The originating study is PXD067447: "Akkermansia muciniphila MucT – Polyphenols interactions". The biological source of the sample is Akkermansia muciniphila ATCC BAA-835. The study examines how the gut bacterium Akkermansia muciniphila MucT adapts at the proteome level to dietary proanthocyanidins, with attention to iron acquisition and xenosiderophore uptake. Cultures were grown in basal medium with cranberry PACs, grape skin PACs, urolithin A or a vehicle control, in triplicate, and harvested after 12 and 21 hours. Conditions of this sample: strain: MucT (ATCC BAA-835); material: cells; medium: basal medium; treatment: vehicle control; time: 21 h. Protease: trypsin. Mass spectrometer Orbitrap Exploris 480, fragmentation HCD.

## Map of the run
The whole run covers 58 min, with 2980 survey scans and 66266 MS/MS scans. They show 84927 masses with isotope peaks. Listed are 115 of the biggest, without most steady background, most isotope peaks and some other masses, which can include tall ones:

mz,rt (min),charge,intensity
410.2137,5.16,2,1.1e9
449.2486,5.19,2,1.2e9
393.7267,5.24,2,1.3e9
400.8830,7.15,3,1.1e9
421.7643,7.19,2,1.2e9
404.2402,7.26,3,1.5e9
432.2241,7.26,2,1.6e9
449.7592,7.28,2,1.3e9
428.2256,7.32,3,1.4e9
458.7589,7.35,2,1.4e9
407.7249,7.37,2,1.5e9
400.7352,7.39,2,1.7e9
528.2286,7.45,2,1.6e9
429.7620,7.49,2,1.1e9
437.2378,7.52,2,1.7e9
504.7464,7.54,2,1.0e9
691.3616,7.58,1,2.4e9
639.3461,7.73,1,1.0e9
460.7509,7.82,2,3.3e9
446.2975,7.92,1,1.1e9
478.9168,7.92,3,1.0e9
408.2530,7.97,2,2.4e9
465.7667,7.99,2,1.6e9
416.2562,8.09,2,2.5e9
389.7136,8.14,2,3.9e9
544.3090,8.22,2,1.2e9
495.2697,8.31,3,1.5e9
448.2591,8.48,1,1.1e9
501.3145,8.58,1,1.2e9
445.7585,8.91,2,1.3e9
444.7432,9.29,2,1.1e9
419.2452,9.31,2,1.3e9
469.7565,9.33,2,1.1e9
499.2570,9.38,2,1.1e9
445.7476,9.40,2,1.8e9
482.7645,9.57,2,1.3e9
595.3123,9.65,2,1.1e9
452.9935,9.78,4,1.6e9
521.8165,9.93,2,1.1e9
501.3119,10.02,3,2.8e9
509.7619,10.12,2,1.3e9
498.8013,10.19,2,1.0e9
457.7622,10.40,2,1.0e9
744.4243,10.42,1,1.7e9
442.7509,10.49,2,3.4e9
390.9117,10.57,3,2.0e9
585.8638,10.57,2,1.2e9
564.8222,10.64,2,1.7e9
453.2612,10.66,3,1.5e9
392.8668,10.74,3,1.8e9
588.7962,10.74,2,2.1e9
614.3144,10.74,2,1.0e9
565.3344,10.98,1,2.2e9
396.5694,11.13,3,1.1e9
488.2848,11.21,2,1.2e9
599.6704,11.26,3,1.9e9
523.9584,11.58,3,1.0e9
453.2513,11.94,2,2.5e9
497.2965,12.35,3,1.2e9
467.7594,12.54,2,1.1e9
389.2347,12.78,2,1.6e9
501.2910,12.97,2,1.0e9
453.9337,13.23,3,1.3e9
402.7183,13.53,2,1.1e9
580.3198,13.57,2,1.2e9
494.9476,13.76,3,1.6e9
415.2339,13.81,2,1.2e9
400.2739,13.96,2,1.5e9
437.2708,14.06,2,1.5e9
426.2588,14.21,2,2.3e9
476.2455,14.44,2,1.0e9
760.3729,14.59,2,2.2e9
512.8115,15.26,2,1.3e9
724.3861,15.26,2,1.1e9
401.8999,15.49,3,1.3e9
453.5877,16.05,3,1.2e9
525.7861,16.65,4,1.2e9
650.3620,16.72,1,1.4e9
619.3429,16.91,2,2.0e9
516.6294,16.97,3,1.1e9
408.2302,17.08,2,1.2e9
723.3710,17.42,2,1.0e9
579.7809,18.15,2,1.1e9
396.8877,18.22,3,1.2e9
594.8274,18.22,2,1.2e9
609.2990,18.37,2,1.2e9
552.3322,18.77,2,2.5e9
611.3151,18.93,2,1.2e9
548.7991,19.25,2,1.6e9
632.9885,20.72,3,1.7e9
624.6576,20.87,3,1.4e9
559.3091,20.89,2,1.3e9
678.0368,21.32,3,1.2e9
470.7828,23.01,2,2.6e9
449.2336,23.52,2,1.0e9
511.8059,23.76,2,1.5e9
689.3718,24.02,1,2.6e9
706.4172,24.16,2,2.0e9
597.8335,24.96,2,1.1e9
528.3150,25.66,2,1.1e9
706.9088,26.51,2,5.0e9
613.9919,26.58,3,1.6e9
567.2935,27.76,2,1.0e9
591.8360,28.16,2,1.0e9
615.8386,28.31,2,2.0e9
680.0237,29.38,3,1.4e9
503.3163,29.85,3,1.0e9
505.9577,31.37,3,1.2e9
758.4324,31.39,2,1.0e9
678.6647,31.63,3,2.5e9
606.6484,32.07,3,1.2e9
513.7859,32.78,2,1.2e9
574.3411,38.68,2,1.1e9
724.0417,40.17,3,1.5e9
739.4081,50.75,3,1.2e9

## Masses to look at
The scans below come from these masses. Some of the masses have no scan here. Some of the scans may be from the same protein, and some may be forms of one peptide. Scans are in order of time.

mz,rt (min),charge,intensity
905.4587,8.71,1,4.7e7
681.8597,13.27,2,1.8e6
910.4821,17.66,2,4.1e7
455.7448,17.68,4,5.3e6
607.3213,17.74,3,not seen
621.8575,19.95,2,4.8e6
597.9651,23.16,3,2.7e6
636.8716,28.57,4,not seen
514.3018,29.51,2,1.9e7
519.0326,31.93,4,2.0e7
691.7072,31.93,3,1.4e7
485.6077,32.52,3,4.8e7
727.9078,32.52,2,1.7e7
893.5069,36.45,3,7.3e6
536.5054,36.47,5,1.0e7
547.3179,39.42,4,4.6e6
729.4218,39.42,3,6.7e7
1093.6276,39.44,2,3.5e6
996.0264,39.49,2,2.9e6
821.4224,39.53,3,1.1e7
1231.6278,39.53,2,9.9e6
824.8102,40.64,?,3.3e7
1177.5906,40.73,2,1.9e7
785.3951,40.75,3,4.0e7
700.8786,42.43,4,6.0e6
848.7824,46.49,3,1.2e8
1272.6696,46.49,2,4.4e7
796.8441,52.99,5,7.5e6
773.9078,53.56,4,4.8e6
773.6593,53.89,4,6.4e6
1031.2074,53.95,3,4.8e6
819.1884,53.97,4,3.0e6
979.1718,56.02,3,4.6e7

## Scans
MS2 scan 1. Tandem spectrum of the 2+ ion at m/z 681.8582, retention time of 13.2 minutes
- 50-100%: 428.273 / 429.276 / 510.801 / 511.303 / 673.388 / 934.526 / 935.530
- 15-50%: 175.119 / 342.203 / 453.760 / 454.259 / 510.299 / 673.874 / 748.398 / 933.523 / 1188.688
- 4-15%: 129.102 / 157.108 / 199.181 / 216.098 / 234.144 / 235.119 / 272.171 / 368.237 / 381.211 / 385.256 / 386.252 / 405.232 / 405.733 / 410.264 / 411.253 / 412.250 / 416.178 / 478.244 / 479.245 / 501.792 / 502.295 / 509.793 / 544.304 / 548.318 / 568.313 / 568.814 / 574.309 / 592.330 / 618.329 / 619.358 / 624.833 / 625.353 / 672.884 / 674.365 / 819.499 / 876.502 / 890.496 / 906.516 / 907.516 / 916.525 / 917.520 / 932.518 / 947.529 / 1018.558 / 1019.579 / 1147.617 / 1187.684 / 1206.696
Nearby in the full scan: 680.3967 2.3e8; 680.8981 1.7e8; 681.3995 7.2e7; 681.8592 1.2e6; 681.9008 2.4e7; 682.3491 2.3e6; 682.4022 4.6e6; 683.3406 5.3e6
Marked peaks:
175.119,y1
385.256,y3
548.318,y4
619.358,y5
748.398,y6
876.502,y7
947.529,y8
1018.558,y9
509.793,y9++
1147.617,y10
574.309,y10++
624.833,y11++
216.098,b2
416.178,b4
157.108,y1-H2O
Candidates:
* NTEAAKEAYPLR 99%
Protein: GreA/GreB family elongation factor (Amuc_0531, B2UNZ9)

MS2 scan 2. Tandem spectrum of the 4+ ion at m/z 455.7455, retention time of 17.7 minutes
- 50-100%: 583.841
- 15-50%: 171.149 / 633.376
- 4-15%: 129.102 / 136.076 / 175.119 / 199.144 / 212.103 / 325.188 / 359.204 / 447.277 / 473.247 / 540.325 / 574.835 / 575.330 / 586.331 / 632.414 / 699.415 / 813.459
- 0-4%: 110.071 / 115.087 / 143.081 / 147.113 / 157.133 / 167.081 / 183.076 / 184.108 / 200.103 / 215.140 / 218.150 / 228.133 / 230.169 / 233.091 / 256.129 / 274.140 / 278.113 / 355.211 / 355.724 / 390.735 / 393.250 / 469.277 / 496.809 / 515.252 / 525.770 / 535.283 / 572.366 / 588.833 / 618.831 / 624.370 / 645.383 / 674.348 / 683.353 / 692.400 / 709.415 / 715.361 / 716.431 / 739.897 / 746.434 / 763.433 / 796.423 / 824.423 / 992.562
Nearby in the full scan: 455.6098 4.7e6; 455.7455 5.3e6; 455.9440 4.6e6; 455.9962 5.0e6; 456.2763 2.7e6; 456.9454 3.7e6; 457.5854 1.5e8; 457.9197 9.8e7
Marked peaks:
147.113,y1
218.150,y2
230.169,y4++
716.431,y7
618.831,y11++
683.353,y12++
739.897,y13++
200.103,b2
129.102,y1-H2O
674.348,y12-H2O++
183.076,b2-NH3
136.076,immonium Y
Candidates:
* AQAALEDYNKAADLKAK 90%
Protein: GreA/GreB family elongation factor (Amuc_0531, B2UNZ9)

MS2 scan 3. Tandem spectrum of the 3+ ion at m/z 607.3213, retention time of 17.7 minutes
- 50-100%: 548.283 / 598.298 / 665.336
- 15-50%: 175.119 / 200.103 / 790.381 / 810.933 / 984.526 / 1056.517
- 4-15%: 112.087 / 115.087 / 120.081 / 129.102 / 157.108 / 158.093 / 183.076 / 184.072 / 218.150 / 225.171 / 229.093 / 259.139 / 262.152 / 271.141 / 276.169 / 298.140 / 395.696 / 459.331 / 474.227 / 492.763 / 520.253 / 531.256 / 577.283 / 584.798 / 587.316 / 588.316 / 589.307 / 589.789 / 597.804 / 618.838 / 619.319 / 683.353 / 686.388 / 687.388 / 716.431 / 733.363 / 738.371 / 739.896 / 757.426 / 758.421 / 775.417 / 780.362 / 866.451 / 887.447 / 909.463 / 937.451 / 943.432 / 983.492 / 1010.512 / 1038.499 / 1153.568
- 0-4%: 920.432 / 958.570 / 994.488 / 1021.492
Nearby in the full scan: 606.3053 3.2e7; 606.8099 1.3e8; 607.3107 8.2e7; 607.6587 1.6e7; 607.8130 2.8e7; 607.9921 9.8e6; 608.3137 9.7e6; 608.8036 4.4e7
The same neutral mass as scan 2, in a different charge state and at about the same time. Recurring here: scan 2's b2, y2, y7, y11++, y12++ and y13++.
Marked peaks:
218.150,y2
459.331,y4
716.431,y7
958.570,y9
618.838,y11++
683.353,y12++
739.896,y13++
775.417,y14++
810.933,y15++
200.103,b2
271.141,b3
129.102,y1-H2O
866.451,y16-NH3++
183.076,b2-NH3
Candidates:
* AQAALEDYNKAADLKAK 90%
Protein: GreA/GreB family elongation factor (Amuc_0531, B2UNZ9)
Probably mixed in: RLYDANGFTR [z=2] - y1 175.119, y2 276.169, b4 548.283, b5 619.319, y6 665.336, b6 733.363, y7 780.362, b7 790.381, b8 937.451, y8 943.432, b9 1038.499, y9 1056.517

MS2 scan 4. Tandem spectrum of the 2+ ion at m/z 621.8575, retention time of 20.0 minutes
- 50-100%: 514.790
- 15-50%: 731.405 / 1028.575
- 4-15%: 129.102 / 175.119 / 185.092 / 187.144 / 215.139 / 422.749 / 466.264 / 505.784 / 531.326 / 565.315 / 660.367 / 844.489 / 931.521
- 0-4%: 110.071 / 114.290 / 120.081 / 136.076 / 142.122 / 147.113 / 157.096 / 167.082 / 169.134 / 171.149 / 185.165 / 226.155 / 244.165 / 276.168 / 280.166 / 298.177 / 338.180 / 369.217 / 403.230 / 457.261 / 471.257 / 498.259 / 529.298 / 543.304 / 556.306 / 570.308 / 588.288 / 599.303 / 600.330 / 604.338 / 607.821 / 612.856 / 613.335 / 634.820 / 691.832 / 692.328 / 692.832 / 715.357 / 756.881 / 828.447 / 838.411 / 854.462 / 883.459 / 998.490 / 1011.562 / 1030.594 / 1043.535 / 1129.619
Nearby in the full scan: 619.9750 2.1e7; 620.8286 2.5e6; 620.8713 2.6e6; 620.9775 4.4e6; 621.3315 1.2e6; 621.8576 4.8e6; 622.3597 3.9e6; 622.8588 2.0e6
Marked peaks:
175.119,y1
403.230,y3
531.326,y4
660.367,y5
731.405,y6
844.489,y7
422.749,y7++
931.521,y8
466.264,y8++
1028.575,y9
514.790,y9++
1129.619,y10
565.315,y10++
215.139,b2
457.261,y8-H2O++
505.784,y9-H2O++
556.306,y10-H2O++
187.144,a2
612.856,parent-H2O++
157.096,internal-PS-CO
167.082,internal-PS-H2O
185.092,internal-PS
280.166,internal-PSL-H2O
298.177,internal-PSL
498.259,internal-PSLAE
Candidates:
* ITPSLAEKLDR 99%
Protein: GreA/GreB family elongation factor (Amuc_0531, B2UNZ9)

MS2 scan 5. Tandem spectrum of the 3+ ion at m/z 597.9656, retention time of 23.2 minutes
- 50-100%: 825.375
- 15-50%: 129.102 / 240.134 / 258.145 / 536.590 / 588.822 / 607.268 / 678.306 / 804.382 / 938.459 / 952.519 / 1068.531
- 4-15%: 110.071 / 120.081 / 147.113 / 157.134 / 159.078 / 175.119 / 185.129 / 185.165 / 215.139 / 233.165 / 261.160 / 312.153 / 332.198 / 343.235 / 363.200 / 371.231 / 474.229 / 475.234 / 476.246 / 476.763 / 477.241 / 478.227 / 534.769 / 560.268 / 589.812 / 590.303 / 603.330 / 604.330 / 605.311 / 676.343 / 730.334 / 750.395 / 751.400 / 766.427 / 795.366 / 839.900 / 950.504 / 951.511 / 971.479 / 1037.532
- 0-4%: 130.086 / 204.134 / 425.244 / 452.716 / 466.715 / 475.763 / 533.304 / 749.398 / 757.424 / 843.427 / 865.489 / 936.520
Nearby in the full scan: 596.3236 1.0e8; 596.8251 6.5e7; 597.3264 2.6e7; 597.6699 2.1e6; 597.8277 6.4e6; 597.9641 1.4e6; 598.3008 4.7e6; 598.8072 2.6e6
Marked peaks:
147.113,y1
204.134,y2
605.311,y6
676.343,y7
804.382,y14++
536.590,y14+++
839.900,y15++
560.268,y15+++
185.129,b2
129.102,y1-H2O
130.086,y1-NH3
258.145,y3-NH3
157.134,a2
110.071,immonium H
120.081,immonium F
Candidates:
* IAPGRYC[Propionamide]FHASWGAGK 35%
Protein: GreA/GreB family elongation factor (Amuc_0531, B2UNZ9), if the peptide is right

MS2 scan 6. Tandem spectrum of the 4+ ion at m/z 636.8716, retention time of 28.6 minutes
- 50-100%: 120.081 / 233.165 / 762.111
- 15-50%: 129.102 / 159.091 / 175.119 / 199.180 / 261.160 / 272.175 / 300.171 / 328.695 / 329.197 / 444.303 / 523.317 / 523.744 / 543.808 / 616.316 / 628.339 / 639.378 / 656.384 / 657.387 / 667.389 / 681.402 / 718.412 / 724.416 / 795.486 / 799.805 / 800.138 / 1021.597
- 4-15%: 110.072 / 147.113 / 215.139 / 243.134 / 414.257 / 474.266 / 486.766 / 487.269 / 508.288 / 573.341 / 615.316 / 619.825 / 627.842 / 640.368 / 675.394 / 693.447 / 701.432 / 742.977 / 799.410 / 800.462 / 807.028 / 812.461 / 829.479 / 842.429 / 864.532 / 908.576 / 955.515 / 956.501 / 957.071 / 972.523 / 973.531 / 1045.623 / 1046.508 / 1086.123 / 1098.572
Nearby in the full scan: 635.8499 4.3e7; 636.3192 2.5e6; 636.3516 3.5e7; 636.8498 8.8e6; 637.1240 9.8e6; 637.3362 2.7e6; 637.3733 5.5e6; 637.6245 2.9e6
Marked peaks:
175.119,y1
667.389,y5
795.486,y6
908.576,y7
1045.623,y8
523.317,y8++
693.447,y11++
742.977,y12++
807.028,y13++
864.532,y14++
957.071,y16++
1021.597,y17++
681.402,y17+++
1086.123,y18++
724.416,y18+++
762.111,y19+++
799.805,y20+++
261.160,b2
627.842,b11-H2O++
628.339,b11-NH3++
233.165,a2
215.139,internal-IE-CO
243.134,internal-IE
508.288,internal-LKHE
110.072,immonium H
120.081,immonium F
800.138,y20+++ isotope
Candidates:
* FLIEEGQDKVLVKHLKHELLR 99%
Protein: GreA/GreB family elongation factor (Amuc_0531, B2UNZ9)

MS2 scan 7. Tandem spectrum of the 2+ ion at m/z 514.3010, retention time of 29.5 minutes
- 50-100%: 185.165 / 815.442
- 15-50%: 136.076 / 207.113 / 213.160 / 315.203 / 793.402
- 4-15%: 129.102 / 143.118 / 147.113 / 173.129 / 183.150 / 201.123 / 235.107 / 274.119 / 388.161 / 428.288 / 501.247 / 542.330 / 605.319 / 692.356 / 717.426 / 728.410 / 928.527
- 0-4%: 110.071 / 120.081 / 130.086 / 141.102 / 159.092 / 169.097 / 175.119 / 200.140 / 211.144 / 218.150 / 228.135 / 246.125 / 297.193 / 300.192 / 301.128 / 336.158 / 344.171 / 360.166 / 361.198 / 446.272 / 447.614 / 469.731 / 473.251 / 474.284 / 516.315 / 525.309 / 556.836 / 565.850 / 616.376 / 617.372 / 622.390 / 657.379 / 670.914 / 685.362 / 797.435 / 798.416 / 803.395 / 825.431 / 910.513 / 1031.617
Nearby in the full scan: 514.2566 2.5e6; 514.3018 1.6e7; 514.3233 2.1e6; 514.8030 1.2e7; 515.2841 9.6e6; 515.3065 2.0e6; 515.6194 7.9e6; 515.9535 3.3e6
Marked peaks:
147.113,y1
218.150,y2
315.203,y3
428.288,y4
542.330,y5
728.410,y6
815.442,y7
928.527,y8
213.160,b2
300.192,b3
129.102,y1-H2O
130.086,y1-NH3
200.140,y2-H2O
201.123,y2-NH3
297.193,y3-H2O
525.309,y5-NH3
797.435,y7-H2O
798.416,y7-NH3
910.513,y8-H2O
185.165,a2
141.102,internal-PA-CO
169.097,internal-PA
183.150,internal-LP-CO
211.144,internal-LP
228.135,internal-NL
246.125,internal-SW-CO
274.119,internal-SW
301.128,internal-WN
388.161,internal-SWN
501.247,internal-ISWN
159.092,immonium W
Candidates:
* VISWNLPAK 99%
Protein: GreA/GreB family elongation factor (Amuc_0531, B2UNZ9)
Probably mixed in: TVPIVSKVTGISLAR [z=3] - y1 175.119, y4 446.272, y6 616.376, y7 717.426, y10 1031.617

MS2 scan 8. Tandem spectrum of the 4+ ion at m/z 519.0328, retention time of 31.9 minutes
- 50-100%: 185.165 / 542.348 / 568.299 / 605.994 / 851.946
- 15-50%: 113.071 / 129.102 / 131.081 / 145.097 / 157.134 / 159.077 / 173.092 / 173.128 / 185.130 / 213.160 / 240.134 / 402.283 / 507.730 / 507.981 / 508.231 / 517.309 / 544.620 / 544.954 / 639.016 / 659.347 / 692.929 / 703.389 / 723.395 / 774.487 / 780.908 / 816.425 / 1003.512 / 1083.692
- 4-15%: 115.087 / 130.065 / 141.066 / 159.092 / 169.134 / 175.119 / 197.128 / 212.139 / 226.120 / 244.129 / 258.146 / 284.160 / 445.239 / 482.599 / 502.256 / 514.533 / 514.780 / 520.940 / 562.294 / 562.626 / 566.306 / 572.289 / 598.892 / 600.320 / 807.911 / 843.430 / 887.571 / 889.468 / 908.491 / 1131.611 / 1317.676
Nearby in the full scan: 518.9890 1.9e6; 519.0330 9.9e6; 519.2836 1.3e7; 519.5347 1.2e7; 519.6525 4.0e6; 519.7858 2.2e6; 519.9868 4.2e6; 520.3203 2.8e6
Marked peaks:
175.119,y1
402.283,y3
517.309,y4
703.389,y5
889.468,y6
445.239,y6++
1003.512,y7
502.256,y7++
1131.611,y8
566.306,y8++
1317.676,y9
659.347,y9++
723.395,y10++
482.599,y10+++
780.908,y11++
520.940,y11+++
816.425,y12++
544.620,y12+++
851.946,y13++
568.299,y13+++
908.491,y14++
605.994,y14+++
639.016,y15+++
159.077,b2
258.146,b3
807.911,y12-NH3++
843.430,y13-NH3++
141.066,b2-H2O
240.134,b3-H2O
131.081,a2
514.533,parent-H2O++++
514.780,parent-NH3++++
157.134,internal-IA-CO
185.130,internal-IA
185.165,internal-VI-CO
213.160,internal-VI
244.129,internal-DK
159.092,immonium W
544.954,y12+++ isotope
Candidates:
* GTVIAADKWKNWWDKVR 99%
Protein: GreA/GreB family elongation factor (Amuc_0531, B2UNZ9)

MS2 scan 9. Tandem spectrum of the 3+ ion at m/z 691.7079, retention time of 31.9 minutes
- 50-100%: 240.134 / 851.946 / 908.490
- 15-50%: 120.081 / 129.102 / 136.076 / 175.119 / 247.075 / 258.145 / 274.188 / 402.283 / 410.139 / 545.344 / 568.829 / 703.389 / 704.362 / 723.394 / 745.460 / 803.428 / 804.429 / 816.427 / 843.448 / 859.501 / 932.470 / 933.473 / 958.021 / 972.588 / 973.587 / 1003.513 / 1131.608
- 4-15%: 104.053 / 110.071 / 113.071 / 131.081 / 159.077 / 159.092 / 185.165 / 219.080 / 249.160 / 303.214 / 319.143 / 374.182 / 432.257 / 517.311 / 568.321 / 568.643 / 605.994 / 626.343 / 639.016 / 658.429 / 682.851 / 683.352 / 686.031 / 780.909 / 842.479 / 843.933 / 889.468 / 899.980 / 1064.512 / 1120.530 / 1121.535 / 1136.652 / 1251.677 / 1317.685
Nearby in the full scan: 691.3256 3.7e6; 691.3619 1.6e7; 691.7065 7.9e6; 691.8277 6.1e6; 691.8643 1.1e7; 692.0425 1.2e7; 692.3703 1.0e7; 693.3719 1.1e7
The same neutral mass as scan 8, at another charge and at about the same time. The peaks in common include that scan's y9, y10++, y11++, y12++, y13++, y14++, y14+++ and y15+++.
Marked peaks:
175.119,y1
274.188,y2
402.283,y3
517.311,y4
703.389,y5
889.468,y6
1003.513,y7
1131.608,y8
1317.685,y9
723.394,y10++
780.909,y11++
816.427,y12++
851.946,y13++
908.490,y14++
605.994,y14+++
958.021,y15++
639.016,y15+++
159.077,b2
258.145,b3
899.980,y14-NH3++
240.134,b3-H2O
131.081,a2
686.031,parent-NH3+++
159.092,immonium W
Candidates:
* GTVIAADKWKNWWDKVR 99%
Protein: GreA/GreB family elongation factor (Amuc_0531, B2UNZ9)
Probably mixed in: MDYLNSILERK [z=2] - b2 247.075, y2 303.214, b3 410.139, y3 432.257, y4 545.344, y5 658.429, y6 745.460, y7 859.501, y8 972.588

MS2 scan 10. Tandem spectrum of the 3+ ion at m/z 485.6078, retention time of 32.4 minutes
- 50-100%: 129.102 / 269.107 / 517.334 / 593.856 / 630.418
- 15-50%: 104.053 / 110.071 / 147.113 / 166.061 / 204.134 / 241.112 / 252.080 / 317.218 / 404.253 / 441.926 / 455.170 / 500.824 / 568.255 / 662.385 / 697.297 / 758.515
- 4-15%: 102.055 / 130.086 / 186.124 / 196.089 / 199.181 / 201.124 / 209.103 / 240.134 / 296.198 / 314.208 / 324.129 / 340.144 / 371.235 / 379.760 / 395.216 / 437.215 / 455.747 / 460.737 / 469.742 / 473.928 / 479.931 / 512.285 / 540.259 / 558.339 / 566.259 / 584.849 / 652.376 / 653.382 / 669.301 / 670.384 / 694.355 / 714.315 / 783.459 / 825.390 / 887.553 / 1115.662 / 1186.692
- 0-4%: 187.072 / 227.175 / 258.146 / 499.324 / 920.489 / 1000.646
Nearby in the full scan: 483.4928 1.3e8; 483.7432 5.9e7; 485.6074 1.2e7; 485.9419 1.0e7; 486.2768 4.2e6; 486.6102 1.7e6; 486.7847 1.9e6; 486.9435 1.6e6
Marked peaks:
147.113,y1
204.134,y2
317.218,y3
404.253,y4
517.334,y5
630.418,y6
758.515,y7
379.760,y7++
887.553,y8
1000.646,y9
500.824,y9++
1115.662,y10
558.339,y10++
593.856,y11++
662.385,y12++
441.926,y12+++
269.107,b2
340.144,b3
455.170,b4
568.255,b5
697.297,b6
825.390,b7
469.742,b8++
129.102,y1-H2O
130.086,y1-NH3
186.124,y2-H2O
499.324,y5-H2O
584.849,y11-H2O++
653.382,y12-H2O++
460.737,b8-H2O++
241.112,a2
540.259,a5
669.301,a6
479.931,parent-NH3+++
187.072,internal-AD
199.181,internal-LL-CO
201.124,internal-LS
209.103,internal-HA
227.175,internal-LL
240.134,internal-EK-H2O
258.146,internal-EK
296.198,internal-LLS-H2O
314.208,internal-LLS
324.129,internal-HAD
437.215,internal-HADL
102.055,immonium E
104.053,immonium M
110.071,immonium H
Candidates:
* MHADLEKLLSLGK 99%
Protein: GreA/GreB family elongation factor (Amuc_0531, B2UNZ9)

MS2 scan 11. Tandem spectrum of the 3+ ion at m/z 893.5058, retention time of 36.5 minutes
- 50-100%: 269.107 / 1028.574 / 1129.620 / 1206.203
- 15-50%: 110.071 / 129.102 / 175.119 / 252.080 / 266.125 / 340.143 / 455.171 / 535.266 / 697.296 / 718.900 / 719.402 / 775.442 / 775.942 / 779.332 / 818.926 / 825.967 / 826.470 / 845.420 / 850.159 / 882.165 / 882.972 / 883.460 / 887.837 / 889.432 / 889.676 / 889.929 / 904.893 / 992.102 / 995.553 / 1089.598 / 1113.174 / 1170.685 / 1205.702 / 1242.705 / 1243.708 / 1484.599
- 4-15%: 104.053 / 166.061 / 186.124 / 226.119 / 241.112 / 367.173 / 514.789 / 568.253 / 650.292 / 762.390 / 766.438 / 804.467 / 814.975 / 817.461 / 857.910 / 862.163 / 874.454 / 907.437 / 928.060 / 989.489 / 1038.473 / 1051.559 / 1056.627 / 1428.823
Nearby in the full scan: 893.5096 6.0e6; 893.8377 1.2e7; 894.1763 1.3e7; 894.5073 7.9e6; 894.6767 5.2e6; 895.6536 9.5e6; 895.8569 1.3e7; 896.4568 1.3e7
Relative to scan 10, this peptide measures about 1223.69 Da heavier. Shared peaks include scan 10's b2, b3, b4, b5 and b6. Shifted by that mass, divided by the ion's charge: that scan's y11++ to 1205.702 (y22++ here).
Marked peaks:
175.119,y1
1028.574,y9
514.789,y9++
1129.620,y10
1242.705,y11
1205.702,y22++
269.107,b2
340.143,b3
455.171,b4
568.253,b5
697.296,b6
1051.559,b9
718.900,b13++
775.442,b14++
825.967,b15++
766.438,b14-H2O++
241.112,a2
186.124,internal-GK
104.053,immonium M
110.071,immonium H
719.402,b13++ isotope
775.942,b14++ isotope
826.470,b15++ isotope
1243.708,y11 isotope
Candidates:
* MHADLEKLLSLGKITPSLAEKLDR 90%
Protein: GreA/GreB family elongation factor (Amuc_0531, B2UNZ9)

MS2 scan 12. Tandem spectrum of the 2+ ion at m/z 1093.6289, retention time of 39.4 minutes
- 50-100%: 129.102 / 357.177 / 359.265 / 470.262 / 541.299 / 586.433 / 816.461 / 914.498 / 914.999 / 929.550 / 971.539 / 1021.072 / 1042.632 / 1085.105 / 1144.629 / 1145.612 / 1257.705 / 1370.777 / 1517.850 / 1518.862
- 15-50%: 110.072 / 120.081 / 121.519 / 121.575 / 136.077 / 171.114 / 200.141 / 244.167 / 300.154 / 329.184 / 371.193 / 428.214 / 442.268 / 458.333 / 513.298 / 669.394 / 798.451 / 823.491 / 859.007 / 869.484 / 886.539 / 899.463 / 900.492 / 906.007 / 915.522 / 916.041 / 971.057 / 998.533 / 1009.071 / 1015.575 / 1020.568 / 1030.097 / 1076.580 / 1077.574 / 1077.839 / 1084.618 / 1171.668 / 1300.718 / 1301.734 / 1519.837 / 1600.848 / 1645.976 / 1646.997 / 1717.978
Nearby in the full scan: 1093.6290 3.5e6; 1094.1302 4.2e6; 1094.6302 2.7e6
Marked peaks:
359.265,y3
458.333,y4
586.433,y5
886.539,y8
1015.575,y9
1144.629,y10
1257.705,y11
1370.777,y12
1517.850,y13
1645.976,y14
823.491,y14++
859.007,y15++
171.114,b2
357.177,b4
470.262,b5
541.299,b6
669.394,b7
816.461,b8
929.550,b9
1042.632,b10
1171.668,b11
1300.718,b12
1600.848,b15
914.498,b17++
971.057,b18++
1020.568,b19++
129.102,y1-H2O
998.533,y9-NH3
971.539,y17-NH3++
798.451,b8-H2O
513.298,b10-NH3++
200.141,a3
329.184,a4
442.268,a5
1084.618,parent-H2O++
1085.105,parent-NH3++
300.154,internal-GEI
371.193,internal-GEIA
120.081,immonium F
914.999,b17++ isotope
1021.072,b19++ isotope
1518.862,y13 isotope
Candidates:
* AVGEIAKFLIEEGQDKVLVK 99%
Protein: GreA/GreB family elongation factor (Amuc_0531, B2UNZ9)

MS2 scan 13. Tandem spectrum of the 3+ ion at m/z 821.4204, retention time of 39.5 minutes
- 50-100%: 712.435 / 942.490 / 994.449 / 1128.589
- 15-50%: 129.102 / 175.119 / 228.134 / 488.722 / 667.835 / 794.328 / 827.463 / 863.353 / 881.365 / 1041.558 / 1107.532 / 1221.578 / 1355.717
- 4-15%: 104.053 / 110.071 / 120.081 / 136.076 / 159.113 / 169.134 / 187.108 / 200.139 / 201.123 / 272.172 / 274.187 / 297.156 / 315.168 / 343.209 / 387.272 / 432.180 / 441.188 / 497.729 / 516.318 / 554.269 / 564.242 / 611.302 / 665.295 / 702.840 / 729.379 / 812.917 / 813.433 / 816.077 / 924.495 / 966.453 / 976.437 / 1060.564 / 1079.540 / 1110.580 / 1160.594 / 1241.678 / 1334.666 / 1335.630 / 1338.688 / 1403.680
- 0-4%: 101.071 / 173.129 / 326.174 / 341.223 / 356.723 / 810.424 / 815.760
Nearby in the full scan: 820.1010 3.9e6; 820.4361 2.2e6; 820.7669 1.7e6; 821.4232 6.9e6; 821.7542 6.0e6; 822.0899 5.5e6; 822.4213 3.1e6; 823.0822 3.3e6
Marked peaks:
175.119,y1
274.187,y2
387.272,y3
516.318,y4
712.435,y6
356.723,y6++
827.463,y7
942.490,y8
1041.558,y9
1128.589,y10
1241.678,y11
1355.717,y12
564.242,b4
665.295,b5
794.328,b6
881.365,b7
441.188,b7++
994.449,b8
497.729,b8++
1107.532,b9
554.269,b9++
1221.578,b10
1334.666,b11
667.835,b11++
1110.580,y10-H2O
1338.688,y12-NH3
863.353,b7-H2O
976.437,b8-H2O
488.722,b8-H2O++
1403.680,b12-H2O
702.840,b12-NH3++
966.453,a8
1079.540,a9
159.113,internal-SV-CO
173.129,internal-SL-CO
187.108,internal-SV
200.139,internal-IN-CO
201.123,internal-SL
228.134,internal-IN
297.156,internal-NLS-H2O
315.168,internal-NLS
326.174,internal-PVE
136.076,immonium Y
Candidates:
* RYEDTESLINLSVDDPVELVR 99%
Protein: GreA/GreB family elongation factor (Amuc_0531, B2UNZ9)

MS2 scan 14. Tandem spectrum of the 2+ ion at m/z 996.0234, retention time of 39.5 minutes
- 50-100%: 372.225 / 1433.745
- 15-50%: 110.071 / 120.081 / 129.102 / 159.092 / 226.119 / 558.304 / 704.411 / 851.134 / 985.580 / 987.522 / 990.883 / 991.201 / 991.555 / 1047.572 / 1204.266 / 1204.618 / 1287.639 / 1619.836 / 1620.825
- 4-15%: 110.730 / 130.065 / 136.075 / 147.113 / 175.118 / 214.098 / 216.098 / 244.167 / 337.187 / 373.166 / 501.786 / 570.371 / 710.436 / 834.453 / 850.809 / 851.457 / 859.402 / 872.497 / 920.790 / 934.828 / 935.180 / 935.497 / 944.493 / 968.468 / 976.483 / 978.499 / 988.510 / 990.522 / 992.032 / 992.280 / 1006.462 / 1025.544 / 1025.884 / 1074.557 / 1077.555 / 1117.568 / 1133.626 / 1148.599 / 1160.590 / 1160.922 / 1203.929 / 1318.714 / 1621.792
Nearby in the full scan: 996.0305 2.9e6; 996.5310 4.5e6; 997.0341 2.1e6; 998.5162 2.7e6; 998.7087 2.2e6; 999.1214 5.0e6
Marked peaks:
147.113,y1
372.225,y3
558.304,y4
859.402,y7
1006.462,y8
1287.639,y11
704.411,b6
872.497,b8
985.580,b9
1318.714,b12
1433.745,b13
1619.836,b14
129.102,y1-H2O
226.119,internal-PQ
120.081,immonium F
136.075,immonium Y
159.092,immonium W
Candidates:
* RVYATLPAIFGEDWPQK 99%
Protein: GreA/GreB family elongation factor (Amuc_0531, B2UNZ9)

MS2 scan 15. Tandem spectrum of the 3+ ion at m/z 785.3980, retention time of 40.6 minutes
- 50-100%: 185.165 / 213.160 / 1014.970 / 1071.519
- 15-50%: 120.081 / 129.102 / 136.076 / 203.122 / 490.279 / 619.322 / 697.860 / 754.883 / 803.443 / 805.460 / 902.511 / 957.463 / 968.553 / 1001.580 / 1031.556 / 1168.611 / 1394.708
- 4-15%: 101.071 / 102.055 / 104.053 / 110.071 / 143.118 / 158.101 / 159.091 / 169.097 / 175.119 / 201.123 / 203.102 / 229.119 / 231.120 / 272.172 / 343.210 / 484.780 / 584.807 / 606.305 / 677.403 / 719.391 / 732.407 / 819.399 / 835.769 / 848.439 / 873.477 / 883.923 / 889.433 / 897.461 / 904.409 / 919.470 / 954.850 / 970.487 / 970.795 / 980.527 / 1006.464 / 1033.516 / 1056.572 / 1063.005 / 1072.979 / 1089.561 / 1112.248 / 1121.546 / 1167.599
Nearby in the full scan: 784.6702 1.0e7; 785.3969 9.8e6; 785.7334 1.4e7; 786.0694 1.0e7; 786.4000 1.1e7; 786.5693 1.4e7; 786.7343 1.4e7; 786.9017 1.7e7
Marked peaks:
175.119,y1
272.172,y2
343.210,y3
490.279,y4
619.322,y5
732.407,y6
803.443,y7
902.511,y8
1031.556,y9
1168.611,y10
584.807,y10++
1394.708,y12
697.860,y12++
754.883,y13++
819.399,y14++
883.923,y15++
957.463,y16++
1014.970,y17++
1071.519,y18++
213.160,b2
1006.464,y17-NH3++
1063.005,y18-NH3++
185.165,a2
169.097,internal-AP
201.123,internal-ID-CO
229.119,internal-ID
102.055,immonium E
110.071,immonium H
120.081,immonium F
Candidates:
* LVIDFEENPEHEVALEFAPR 99%
Protein: GreA/GreB family elongation factor (Amuc_0531, B2UNZ9)

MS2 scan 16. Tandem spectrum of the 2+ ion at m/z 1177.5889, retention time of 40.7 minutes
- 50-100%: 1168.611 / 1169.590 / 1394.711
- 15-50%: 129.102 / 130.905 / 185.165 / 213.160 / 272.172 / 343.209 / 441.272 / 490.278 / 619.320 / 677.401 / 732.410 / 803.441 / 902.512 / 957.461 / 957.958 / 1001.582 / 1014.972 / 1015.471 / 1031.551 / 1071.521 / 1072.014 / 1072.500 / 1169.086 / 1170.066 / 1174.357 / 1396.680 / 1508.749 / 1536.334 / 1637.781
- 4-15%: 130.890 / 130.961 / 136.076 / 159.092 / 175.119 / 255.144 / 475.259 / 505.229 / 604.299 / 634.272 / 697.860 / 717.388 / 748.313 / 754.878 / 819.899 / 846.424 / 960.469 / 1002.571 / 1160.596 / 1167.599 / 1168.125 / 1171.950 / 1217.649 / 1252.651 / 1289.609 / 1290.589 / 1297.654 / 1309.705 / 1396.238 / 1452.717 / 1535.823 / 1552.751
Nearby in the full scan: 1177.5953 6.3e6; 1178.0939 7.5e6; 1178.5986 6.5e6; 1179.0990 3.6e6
The same neutral mass as scan 15, at another charge and at about the same time. The peaks in common include scan 15's y9, y10, y12, y12++, y13++, y16++, y17++ and y18++.
Marked peaks:
175.119,y1
272.172,y2
343.209,y3
490.278,y4
619.320,y5
732.410,y6
803.441,y7
902.512,y8
1031.551,y9
1168.611,y10
1297.654,y11
1394.711,y12
697.860,y12++
1508.749,y13
754.878,y13++
1637.781,y14
957.461,y16++
1014.972,y17++
1071.521,y18++
213.160,b2
441.272,b4
717.388,b6
846.424,b7
960.469,b8
255.144,y2-NH3
185.165,a2
1169.086,parent-NH3++
475.259,internal-VIDF
505.229,internal-IDFE
957.958,y16++ isotope
1015.471,y17++ isotope
1072.014,y18++ isotope
1169.590,parent-NH3++ isotope
Candidates:
* LVIDFEENPEHEVALEFAPR 99%
Protein: GreA/GreB family elongation factor (Amuc_0531, B2UNZ9)

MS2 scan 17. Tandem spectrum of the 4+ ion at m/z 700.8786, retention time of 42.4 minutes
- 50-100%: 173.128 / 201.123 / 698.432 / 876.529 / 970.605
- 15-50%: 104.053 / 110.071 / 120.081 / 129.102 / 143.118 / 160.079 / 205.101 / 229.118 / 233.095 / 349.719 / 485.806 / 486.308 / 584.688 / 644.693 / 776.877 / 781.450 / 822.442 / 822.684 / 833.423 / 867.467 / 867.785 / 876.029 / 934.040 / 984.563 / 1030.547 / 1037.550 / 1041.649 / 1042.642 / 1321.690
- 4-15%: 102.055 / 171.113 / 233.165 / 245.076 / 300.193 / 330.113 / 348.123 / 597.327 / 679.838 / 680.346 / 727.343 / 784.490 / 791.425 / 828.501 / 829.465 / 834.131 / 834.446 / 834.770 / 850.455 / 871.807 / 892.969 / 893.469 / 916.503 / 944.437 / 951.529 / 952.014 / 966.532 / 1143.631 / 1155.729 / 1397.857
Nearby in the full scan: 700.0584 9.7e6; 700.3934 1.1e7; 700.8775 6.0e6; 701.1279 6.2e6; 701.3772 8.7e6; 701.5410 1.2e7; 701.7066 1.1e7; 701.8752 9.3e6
Marked peaks:
698.432,y6
349.719,y6++
829.465,y7
916.503,y8
1030.547,y9
1143.631,y10
951.529,y17++
1037.550,y19++
791.425,y22+++
834.446,y23+++
867.467,y24+++
201.123,b2
300.193,b3
129.102,y1-H2O
893.469,y16-NH3++
173.128,a2
102.055,immonium E
104.053,immonium M
120.081,immonium F
Candidates:
* SIVEANIGDVGRFAEVLNSMPAVRQK 90%
Protein: GreA/GreB family elongation factor (Amuc_0531, B2UNZ9)
Probably mixed in: MTDPSAVLELAPGSILRLSK [z=3] - b2 233.095, b3 348.123, b9 944.437, y9 970.605, y10 1041.649

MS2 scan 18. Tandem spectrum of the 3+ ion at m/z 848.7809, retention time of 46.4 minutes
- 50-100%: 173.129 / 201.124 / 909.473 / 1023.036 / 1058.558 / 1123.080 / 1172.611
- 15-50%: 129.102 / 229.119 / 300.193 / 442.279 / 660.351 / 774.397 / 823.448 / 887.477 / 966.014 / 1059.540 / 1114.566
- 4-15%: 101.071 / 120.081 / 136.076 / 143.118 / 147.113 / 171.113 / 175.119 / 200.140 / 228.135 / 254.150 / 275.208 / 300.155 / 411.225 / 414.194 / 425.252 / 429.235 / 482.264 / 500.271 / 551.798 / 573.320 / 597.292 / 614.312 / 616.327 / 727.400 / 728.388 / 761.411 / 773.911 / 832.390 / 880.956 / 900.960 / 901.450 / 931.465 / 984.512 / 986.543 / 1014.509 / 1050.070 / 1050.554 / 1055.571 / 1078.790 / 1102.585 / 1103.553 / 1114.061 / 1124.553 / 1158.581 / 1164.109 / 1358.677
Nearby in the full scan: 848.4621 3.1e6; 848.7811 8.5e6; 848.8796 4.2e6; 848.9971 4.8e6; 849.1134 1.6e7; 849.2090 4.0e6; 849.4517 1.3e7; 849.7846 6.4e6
Against scan 17, the neutral mass is about 256.16 Da lighter. Shared peaks include that scan's b2 and b3. Shifted by that mass, divided by the ion's charge: scan 17's y8 to 660.351 (y6 here), y9 to 774.397 (y7 here), y10 to 887.477 (y8 here), y17++ to 823.448 (y15++ here), y19++ to 909.473 (y17++ here).
Marked peaks:
175.119,y1
442.279,y4
573.320,y5
660.351,y6
774.397,y7
887.477,y8
986.543,y9
773.911,y14++
823.448,y15++
880.956,y16++
909.473,y17++
966.014,y18++
1023.036,y19++
1058.558,y20++
1123.080,y21++
1172.611,y22++
201.124,b2
300.193,b3
429.235,b4
500.271,b5
614.312,b6
727.400,b7
425.252,y4-NH3
900.960,y17-NH3++
1014.509,y19-NH3++
1114.061,y21-H2O++
1114.566,y21-NH3++
1164.109,y22-NH3++
411.225,b4-H2O
482.264,b5-H2O
597.292,b6-NH3
173.129,a2
143.118,internal-IG-CO
171.113,internal-IG
200.140,internal-NI-CO
228.135,internal-NI
229.119,internal-VE
300.155,internal-VEA
120.081,immonium F
Candidates:
* SIVEANIGDVGRFAEVLNSMPAVR 99%
Protein: GreA/GreB family elongation factor (Amuc_0531, B2UNZ9)

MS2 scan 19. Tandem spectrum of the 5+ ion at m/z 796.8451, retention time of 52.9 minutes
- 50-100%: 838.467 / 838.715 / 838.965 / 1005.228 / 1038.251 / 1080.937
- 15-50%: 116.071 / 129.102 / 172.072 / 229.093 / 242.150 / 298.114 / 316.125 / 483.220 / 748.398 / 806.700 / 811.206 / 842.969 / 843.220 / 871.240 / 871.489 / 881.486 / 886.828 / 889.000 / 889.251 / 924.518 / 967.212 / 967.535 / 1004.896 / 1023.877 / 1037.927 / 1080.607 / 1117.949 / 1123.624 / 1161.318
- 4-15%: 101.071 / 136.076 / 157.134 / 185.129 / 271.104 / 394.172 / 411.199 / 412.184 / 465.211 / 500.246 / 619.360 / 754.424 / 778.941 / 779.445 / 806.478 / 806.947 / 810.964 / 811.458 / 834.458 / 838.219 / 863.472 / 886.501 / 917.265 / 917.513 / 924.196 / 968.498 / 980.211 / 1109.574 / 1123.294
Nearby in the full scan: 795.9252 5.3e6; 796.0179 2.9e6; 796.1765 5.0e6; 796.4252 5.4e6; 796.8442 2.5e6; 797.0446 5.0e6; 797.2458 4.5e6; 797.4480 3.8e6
Marked peaks:
619.360,y5
748.398,y6
881.486,y16++
1109.574,y20++
886.501,y24+++
924.196,y25+++
967.212,y26+++
1004.896,y27+++
1037.927,y28+++
1080.607,y29+++
1123.294,y30+++
172.072,b2
229.093,b3
316.125,b4
500.246,b6
968.498,b10
298.114,b4-H2O
411.199,b5-H2O
412.184,b5-NH3
483.220,b6-NH3
101.071,immonium Q
136.076,immonium Y
886.828,y24+++ isotope
1005.228,y27+++ isotope
1080.937,y29+++ isotope
1123.624,y30+++ isotope
Candidates:
* NGGSLALQQVLELAVLRDDLIASLKNTEAAKEAYPLR 90%
Protein: GreA/GreB family elongation factor (Amuc_0531, B2UNZ9)

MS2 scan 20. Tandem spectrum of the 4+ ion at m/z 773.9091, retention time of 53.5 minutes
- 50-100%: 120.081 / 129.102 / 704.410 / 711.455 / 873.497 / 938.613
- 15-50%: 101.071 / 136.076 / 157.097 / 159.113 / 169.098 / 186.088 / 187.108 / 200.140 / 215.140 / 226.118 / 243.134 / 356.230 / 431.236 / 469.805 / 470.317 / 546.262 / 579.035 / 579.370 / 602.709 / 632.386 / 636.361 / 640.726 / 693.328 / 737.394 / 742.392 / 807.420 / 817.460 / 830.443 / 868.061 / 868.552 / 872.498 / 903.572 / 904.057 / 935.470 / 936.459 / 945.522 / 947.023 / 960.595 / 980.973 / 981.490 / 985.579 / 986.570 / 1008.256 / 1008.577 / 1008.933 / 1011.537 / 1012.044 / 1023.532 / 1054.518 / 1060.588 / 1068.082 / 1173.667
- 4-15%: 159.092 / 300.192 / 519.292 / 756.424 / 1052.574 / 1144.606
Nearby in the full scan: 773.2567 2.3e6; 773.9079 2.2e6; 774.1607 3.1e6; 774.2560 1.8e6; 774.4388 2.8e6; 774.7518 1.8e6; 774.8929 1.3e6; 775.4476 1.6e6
Compared with scan 14, the neutral mass is about 1101.58 Da heavier. The peaks in common include scan 14's b6, b8 and b9.
Marked peaks:
431.236,y5
546.262,y6
693.328,y7
935.470,y9
737.394,y14++
830.443,y15++
980.973,y18++
1054.518,y19++
704.410,b6
872.498,b8
985.579,b9
120.081,b2-NH3++
186.088,internal-AGG
136.076,immonium Y
159.092,immonium W
Candidates:
* RVYATLPAIFGEDWPQ[Deamidated]KALELFDAGGAR 55%
* RVYATLPAIFGEDWPQKALELFDAGGAR picked at isotope +1 25%
The extra dalton could be deamidation or an isotope peak.
Protein: GreA/GreB family elongation factor (Amuc_0531, B2UNZ9)

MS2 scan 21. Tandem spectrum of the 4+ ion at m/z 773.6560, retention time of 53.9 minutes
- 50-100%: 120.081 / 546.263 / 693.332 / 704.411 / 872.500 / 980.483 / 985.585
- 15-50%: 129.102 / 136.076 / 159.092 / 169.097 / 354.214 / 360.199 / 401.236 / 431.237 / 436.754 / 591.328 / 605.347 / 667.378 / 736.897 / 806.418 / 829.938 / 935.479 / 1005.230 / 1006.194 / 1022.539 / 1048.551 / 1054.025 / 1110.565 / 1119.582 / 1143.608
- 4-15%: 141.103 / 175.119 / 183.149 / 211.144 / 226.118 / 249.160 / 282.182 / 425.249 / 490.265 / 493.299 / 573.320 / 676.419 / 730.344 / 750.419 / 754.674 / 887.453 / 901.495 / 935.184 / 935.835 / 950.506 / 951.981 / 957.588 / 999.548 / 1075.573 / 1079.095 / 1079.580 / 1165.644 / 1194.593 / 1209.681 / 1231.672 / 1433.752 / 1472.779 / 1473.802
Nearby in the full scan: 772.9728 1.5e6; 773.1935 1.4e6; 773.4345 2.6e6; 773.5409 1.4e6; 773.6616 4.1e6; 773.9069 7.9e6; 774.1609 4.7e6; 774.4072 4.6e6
Compared with scan 14, this peptide measures about 1100.56 Da heavier. Recurring here: scan 14's b6, b8, b9 and b13. Shifted by that mass: scan 14's y3 to 1472.779 (y14 here).
Marked peaks:
175.119,y1
360.199,y4
431.237,y5
546.263,y6
693.332,y7
806.418,y8
1048.551,y10
1119.582,y11
1472.779,y14
736.897,y14++
829.938,y15++
887.453,y16++
951.981,y17++
980.483,y18++
1054.025,y19++
1110.565,y20++
1194.593,y22++
591.328,b5
704.411,b6
401.236,b7++
872.500,b8
436.754,b8++
985.585,b9
493.299,b9++
1433.752,b13
1022.539,b18++
1143.608,b20++
120.081,b2-NH3++
573.320,b5-H2O
676.419,a6
957.588,a9
141.103,internal-PA-CO
169.097,internal-PA
183.149,internal-LP-CO
211.144,internal-LP
226.118,internal-PQ
282.182,internal-LPA
354.214,internal-PQK
425.249,internal-PQKA
667.378,internal-PQKALE
136.076,immonium Y
159.092,immonium W
Candidates:
* RVYATLPAIFGEDWPQKALELFDAGGAR 99%
Protein: GreA/GreB family elongation factor (Amuc_0531, B2UNZ9)

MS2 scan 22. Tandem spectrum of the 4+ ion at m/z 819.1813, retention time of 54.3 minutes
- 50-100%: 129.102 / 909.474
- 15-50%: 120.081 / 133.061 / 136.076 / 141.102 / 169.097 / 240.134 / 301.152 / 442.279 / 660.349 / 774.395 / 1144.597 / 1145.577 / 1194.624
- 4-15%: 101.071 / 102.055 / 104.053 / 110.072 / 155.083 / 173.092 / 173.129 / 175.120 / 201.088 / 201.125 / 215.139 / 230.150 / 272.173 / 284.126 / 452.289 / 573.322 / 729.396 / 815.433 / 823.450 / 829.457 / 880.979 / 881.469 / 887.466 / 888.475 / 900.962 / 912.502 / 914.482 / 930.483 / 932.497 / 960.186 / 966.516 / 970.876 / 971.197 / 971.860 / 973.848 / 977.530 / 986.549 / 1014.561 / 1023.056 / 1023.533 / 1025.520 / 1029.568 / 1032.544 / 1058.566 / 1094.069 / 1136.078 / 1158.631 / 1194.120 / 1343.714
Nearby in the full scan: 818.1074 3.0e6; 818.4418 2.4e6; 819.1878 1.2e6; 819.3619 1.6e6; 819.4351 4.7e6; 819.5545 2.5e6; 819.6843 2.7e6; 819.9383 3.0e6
Relative to scan 18, this peptide measures about 729.38 Da heavier. Recurring here: that scan's y5, y6, y7, y8, y9, y15++, y17++ and y20++. Shifted by that mass: that scan's b3 to 1029.568 (b9 here), b4 to 1158.631 (b10 here), b6 to 1343.714 (b12 here).
Marked peaks:
175.120,y1
442.279,y4
573.322,y5
660.349,y6
774.395,y7
887.466,y8
986.549,y9
823.450,y15++
909.474,y17++
1058.566,y20++
970.876,y27+++
201.088,b2
1029.568,b9
1158.631,b10
1343.714,b12
1144.597,b21++
1194.120,b22++
900.962,y17-NH3++
912.502,b8-H2O
1136.078,b21-NH3++
102.055,a1
173.092,a2
141.102,internal-PA-CO
169.097,internal-PA
173.129,internal-SI-CO
201.125,internal-SI
104.053,immonium M
120.081,immonium F
136.076,immonium Y
888.475,y8 isotope
1194.624,b22++ isotope
Candidates:
* EAYPLRSIVEANIGDVGRFAEVLNSMPAVR 90%
Protein: GreA/GreB family elongation factor (Amuc_0531, B2UNZ9)

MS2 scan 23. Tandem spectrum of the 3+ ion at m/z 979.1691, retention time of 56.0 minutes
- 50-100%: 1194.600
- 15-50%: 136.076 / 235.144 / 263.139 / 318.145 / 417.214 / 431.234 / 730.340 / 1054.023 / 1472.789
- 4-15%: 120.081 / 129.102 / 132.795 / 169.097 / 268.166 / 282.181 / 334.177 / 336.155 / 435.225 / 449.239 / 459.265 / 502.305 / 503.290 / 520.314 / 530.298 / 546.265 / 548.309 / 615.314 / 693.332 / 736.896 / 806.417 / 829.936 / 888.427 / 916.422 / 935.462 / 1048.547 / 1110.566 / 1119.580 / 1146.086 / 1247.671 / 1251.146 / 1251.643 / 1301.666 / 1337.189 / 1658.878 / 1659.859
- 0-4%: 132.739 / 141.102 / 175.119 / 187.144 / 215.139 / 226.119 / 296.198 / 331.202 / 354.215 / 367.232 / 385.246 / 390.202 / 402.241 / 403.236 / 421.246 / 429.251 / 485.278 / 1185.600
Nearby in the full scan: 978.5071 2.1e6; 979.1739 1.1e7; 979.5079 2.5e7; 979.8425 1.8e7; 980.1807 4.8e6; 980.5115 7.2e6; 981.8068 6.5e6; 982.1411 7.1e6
Compared with scan 21, the neutral mass is about 156.11 Da lighter. The peaks in common include that scan's y10, y11, y14, y14++, y15++, y19++, y20++ and y22++. Moved by the same mass: scan 21's b5 to 435.225 (b4 here), b6 to 548.309 (b5 here).
Marked peaks:
175.119,y1
431.234,y5
546.265,y6
693.332,y7
806.417,y8
935.462,y9
1048.547,y10
1119.580,y11
1247.671,y12
1472.789,y14
736.896,y14++
1658.878,y15
829.936,y15++
1054.023,y19++
1110.566,y20++
1146.086,y21++
1194.600,y22++
1251.146,y23++
1301.666,y24++
1337.189,y25++
263.139,b2
334.177,b3
435.225,b4
548.309,b5
1185.600,y22-H2O++
417.214,b4-H2O
530.298,b5-H2O
235.144,a2
520.314,a5
141.102,internal-PA-CO
169.097,internal-PA
187.144,internal-TL-CO
215.139,internal-TL
226.119,internal-PQ
282.181,internal-LPA
318.145,internal-YAT-H2O
336.155,internal-YAT
354.215,internal-PQK
390.202,internal-ELF
429.251,internal-PAIF
449.239,internal-YATL
503.290,internal-LELF
615.314,internal-PAIFGE
120.081,immonium F
136.076,immonium Y
1251.643,y23++ isotope
Candidates:
* VYATLPAIFGEDWPQKALELFDAGGAR 99%
Protein: GreA/GreB family elongation factor (Amuc_0531, B2UNZ9)

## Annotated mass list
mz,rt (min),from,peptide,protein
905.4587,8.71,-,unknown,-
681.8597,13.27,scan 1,NTEAAKEAYPLR,GreA/GreB family elongation factor (B2UNZ9)
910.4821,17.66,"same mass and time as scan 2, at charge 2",AQAALEDYNKAADLKAK,GreA/GreB family elongation factor (B2UNZ9)
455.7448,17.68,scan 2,AQAALEDYNKAADLKAK,GreA/GreB family elongation factor (B2UNZ9)
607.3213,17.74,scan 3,AQAALEDYNKAADLKAK,GreA/GreB family elongation factor (B2UNZ9)
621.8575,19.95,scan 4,ITPSLAEKLDR,GreA/GreB family elongation factor (B2UNZ9)
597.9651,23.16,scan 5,IAPGRYC[Propionamide]FHASWGAGK (only a guess),"GreA/GreB family elongation factor (B2UNZ9), if the peptide is right"
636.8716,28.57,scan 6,FLIEEGQDKVLVKHLKHELLR,GreA/GreB family elongation factor (B2UNZ9)
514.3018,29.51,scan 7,VISWNLPAK,GreA/GreB family elongation factor (B2UNZ9)
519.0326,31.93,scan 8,GTVIAADKWKNWWDKVR,GreA/GreB family elongation factor (B2UNZ9)
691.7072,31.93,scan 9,GTVIAADKWKNWWDKVR,GreA/GreB family elongation factor (B2UNZ9)
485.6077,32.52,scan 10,MHADLEKLLSLGK,GreA/GreB family elongation factor (B2UNZ9)
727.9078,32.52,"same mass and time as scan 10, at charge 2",MHADLEKLLSLGK,GreA/GreB family elongation factor (B2UNZ9)
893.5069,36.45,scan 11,MHADLEKLLSLGKITPSLAEKLDR,GreA/GreB family elongation factor (B2UNZ9)
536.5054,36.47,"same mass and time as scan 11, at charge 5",MHADLEKLLSLGKITPSLAEKLDR,GreA/GreB family elongation factor (B2UNZ9)
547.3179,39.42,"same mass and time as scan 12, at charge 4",AVGEIAKFLIEEGQDKVLVK,GreA/GreB family elongation factor (B2UNZ9)
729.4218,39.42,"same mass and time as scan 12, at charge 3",AVGEIAKFLIEEGQDKVLVK,GreA/GreB family elongation factor (B2UNZ9)
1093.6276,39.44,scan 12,AVGEIAKFLIEEGQDKVLVK,GreA/GreB family elongation factor (B2UNZ9)
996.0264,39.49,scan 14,RVYATLPAIFGEDWPQK,GreA/GreB family elongation factor (B2UNZ9)
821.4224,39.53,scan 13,RYEDTESLINLSVDDPVELVR,GreA/GreB family elongation factor (B2UNZ9)
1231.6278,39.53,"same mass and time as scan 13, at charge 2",RYEDTESLINLSVDDPVELVR,GreA/GreB family elongation factor (B2UNZ9)
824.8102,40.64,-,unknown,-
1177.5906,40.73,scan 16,LVIDFEENPEHEVALEFAPR,GreA/GreB family elongation factor (B2UNZ9)
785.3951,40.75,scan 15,LVIDFEENPEHEVALEFAPR,GreA/GreB family elongation factor (B2UNZ9)
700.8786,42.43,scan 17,SIVEANIGDVGRFAEVLNSMPAVRQK,GreA/GreB family elongation factor (B2UNZ9)
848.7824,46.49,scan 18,SIVEANIGDVGRFAEVLNSMPAVR,GreA/GreB family elongation factor (B2UNZ9)
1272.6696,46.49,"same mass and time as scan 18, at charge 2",SIVEANIGDVGRFAEVLNSMPAVR,GreA/GreB family elongation factor (B2UNZ9)
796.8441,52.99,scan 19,NGGSLALQQVLELAVLRDDLIASLKNTEAAKEAYPLR,GreA/GreB family elongation factor (B2UNZ9)
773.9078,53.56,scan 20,RVYATLPAIFGEDWPQ[Deamidated]KALELFDAGGAR (uncertain),GreA/GreB family elongation factor (B2UNZ9)
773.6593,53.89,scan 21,RVYATLPAIFGEDWPQKALELFDAGGAR,GreA/GreB family elongation factor (B2UNZ9)
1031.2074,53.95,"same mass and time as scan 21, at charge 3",RVYATLPAIFGEDWPQKALELFDAGGAR,GreA/GreB family elongation factor (B2UNZ9)
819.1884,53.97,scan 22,EAYPLRSIVEANIGDVGRFAEVLNSMPAVR,GreA/GreB family elongation factor (B2UNZ9)
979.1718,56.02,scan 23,VYATLPAIFGEDWPQKALELFDAGGAR,GreA/GreB family elongation factor (B2UNZ9)

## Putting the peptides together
- Scans 1, 2, 3, 4, 6, 7, 8, 9, 10, 11, 12, 13, 14, 15, 16, 17, 18, 19, 20, 21, 22 and 23: 18 peptides of GreA/GreB family elongation factor (Amuc_0531, B2UNZ9). These scans cover residues 1-24, 41-49, 51-70, 84-104, 125-141, 170-186 and 218-336 of its 615 residues. Scan 5 may belong here too.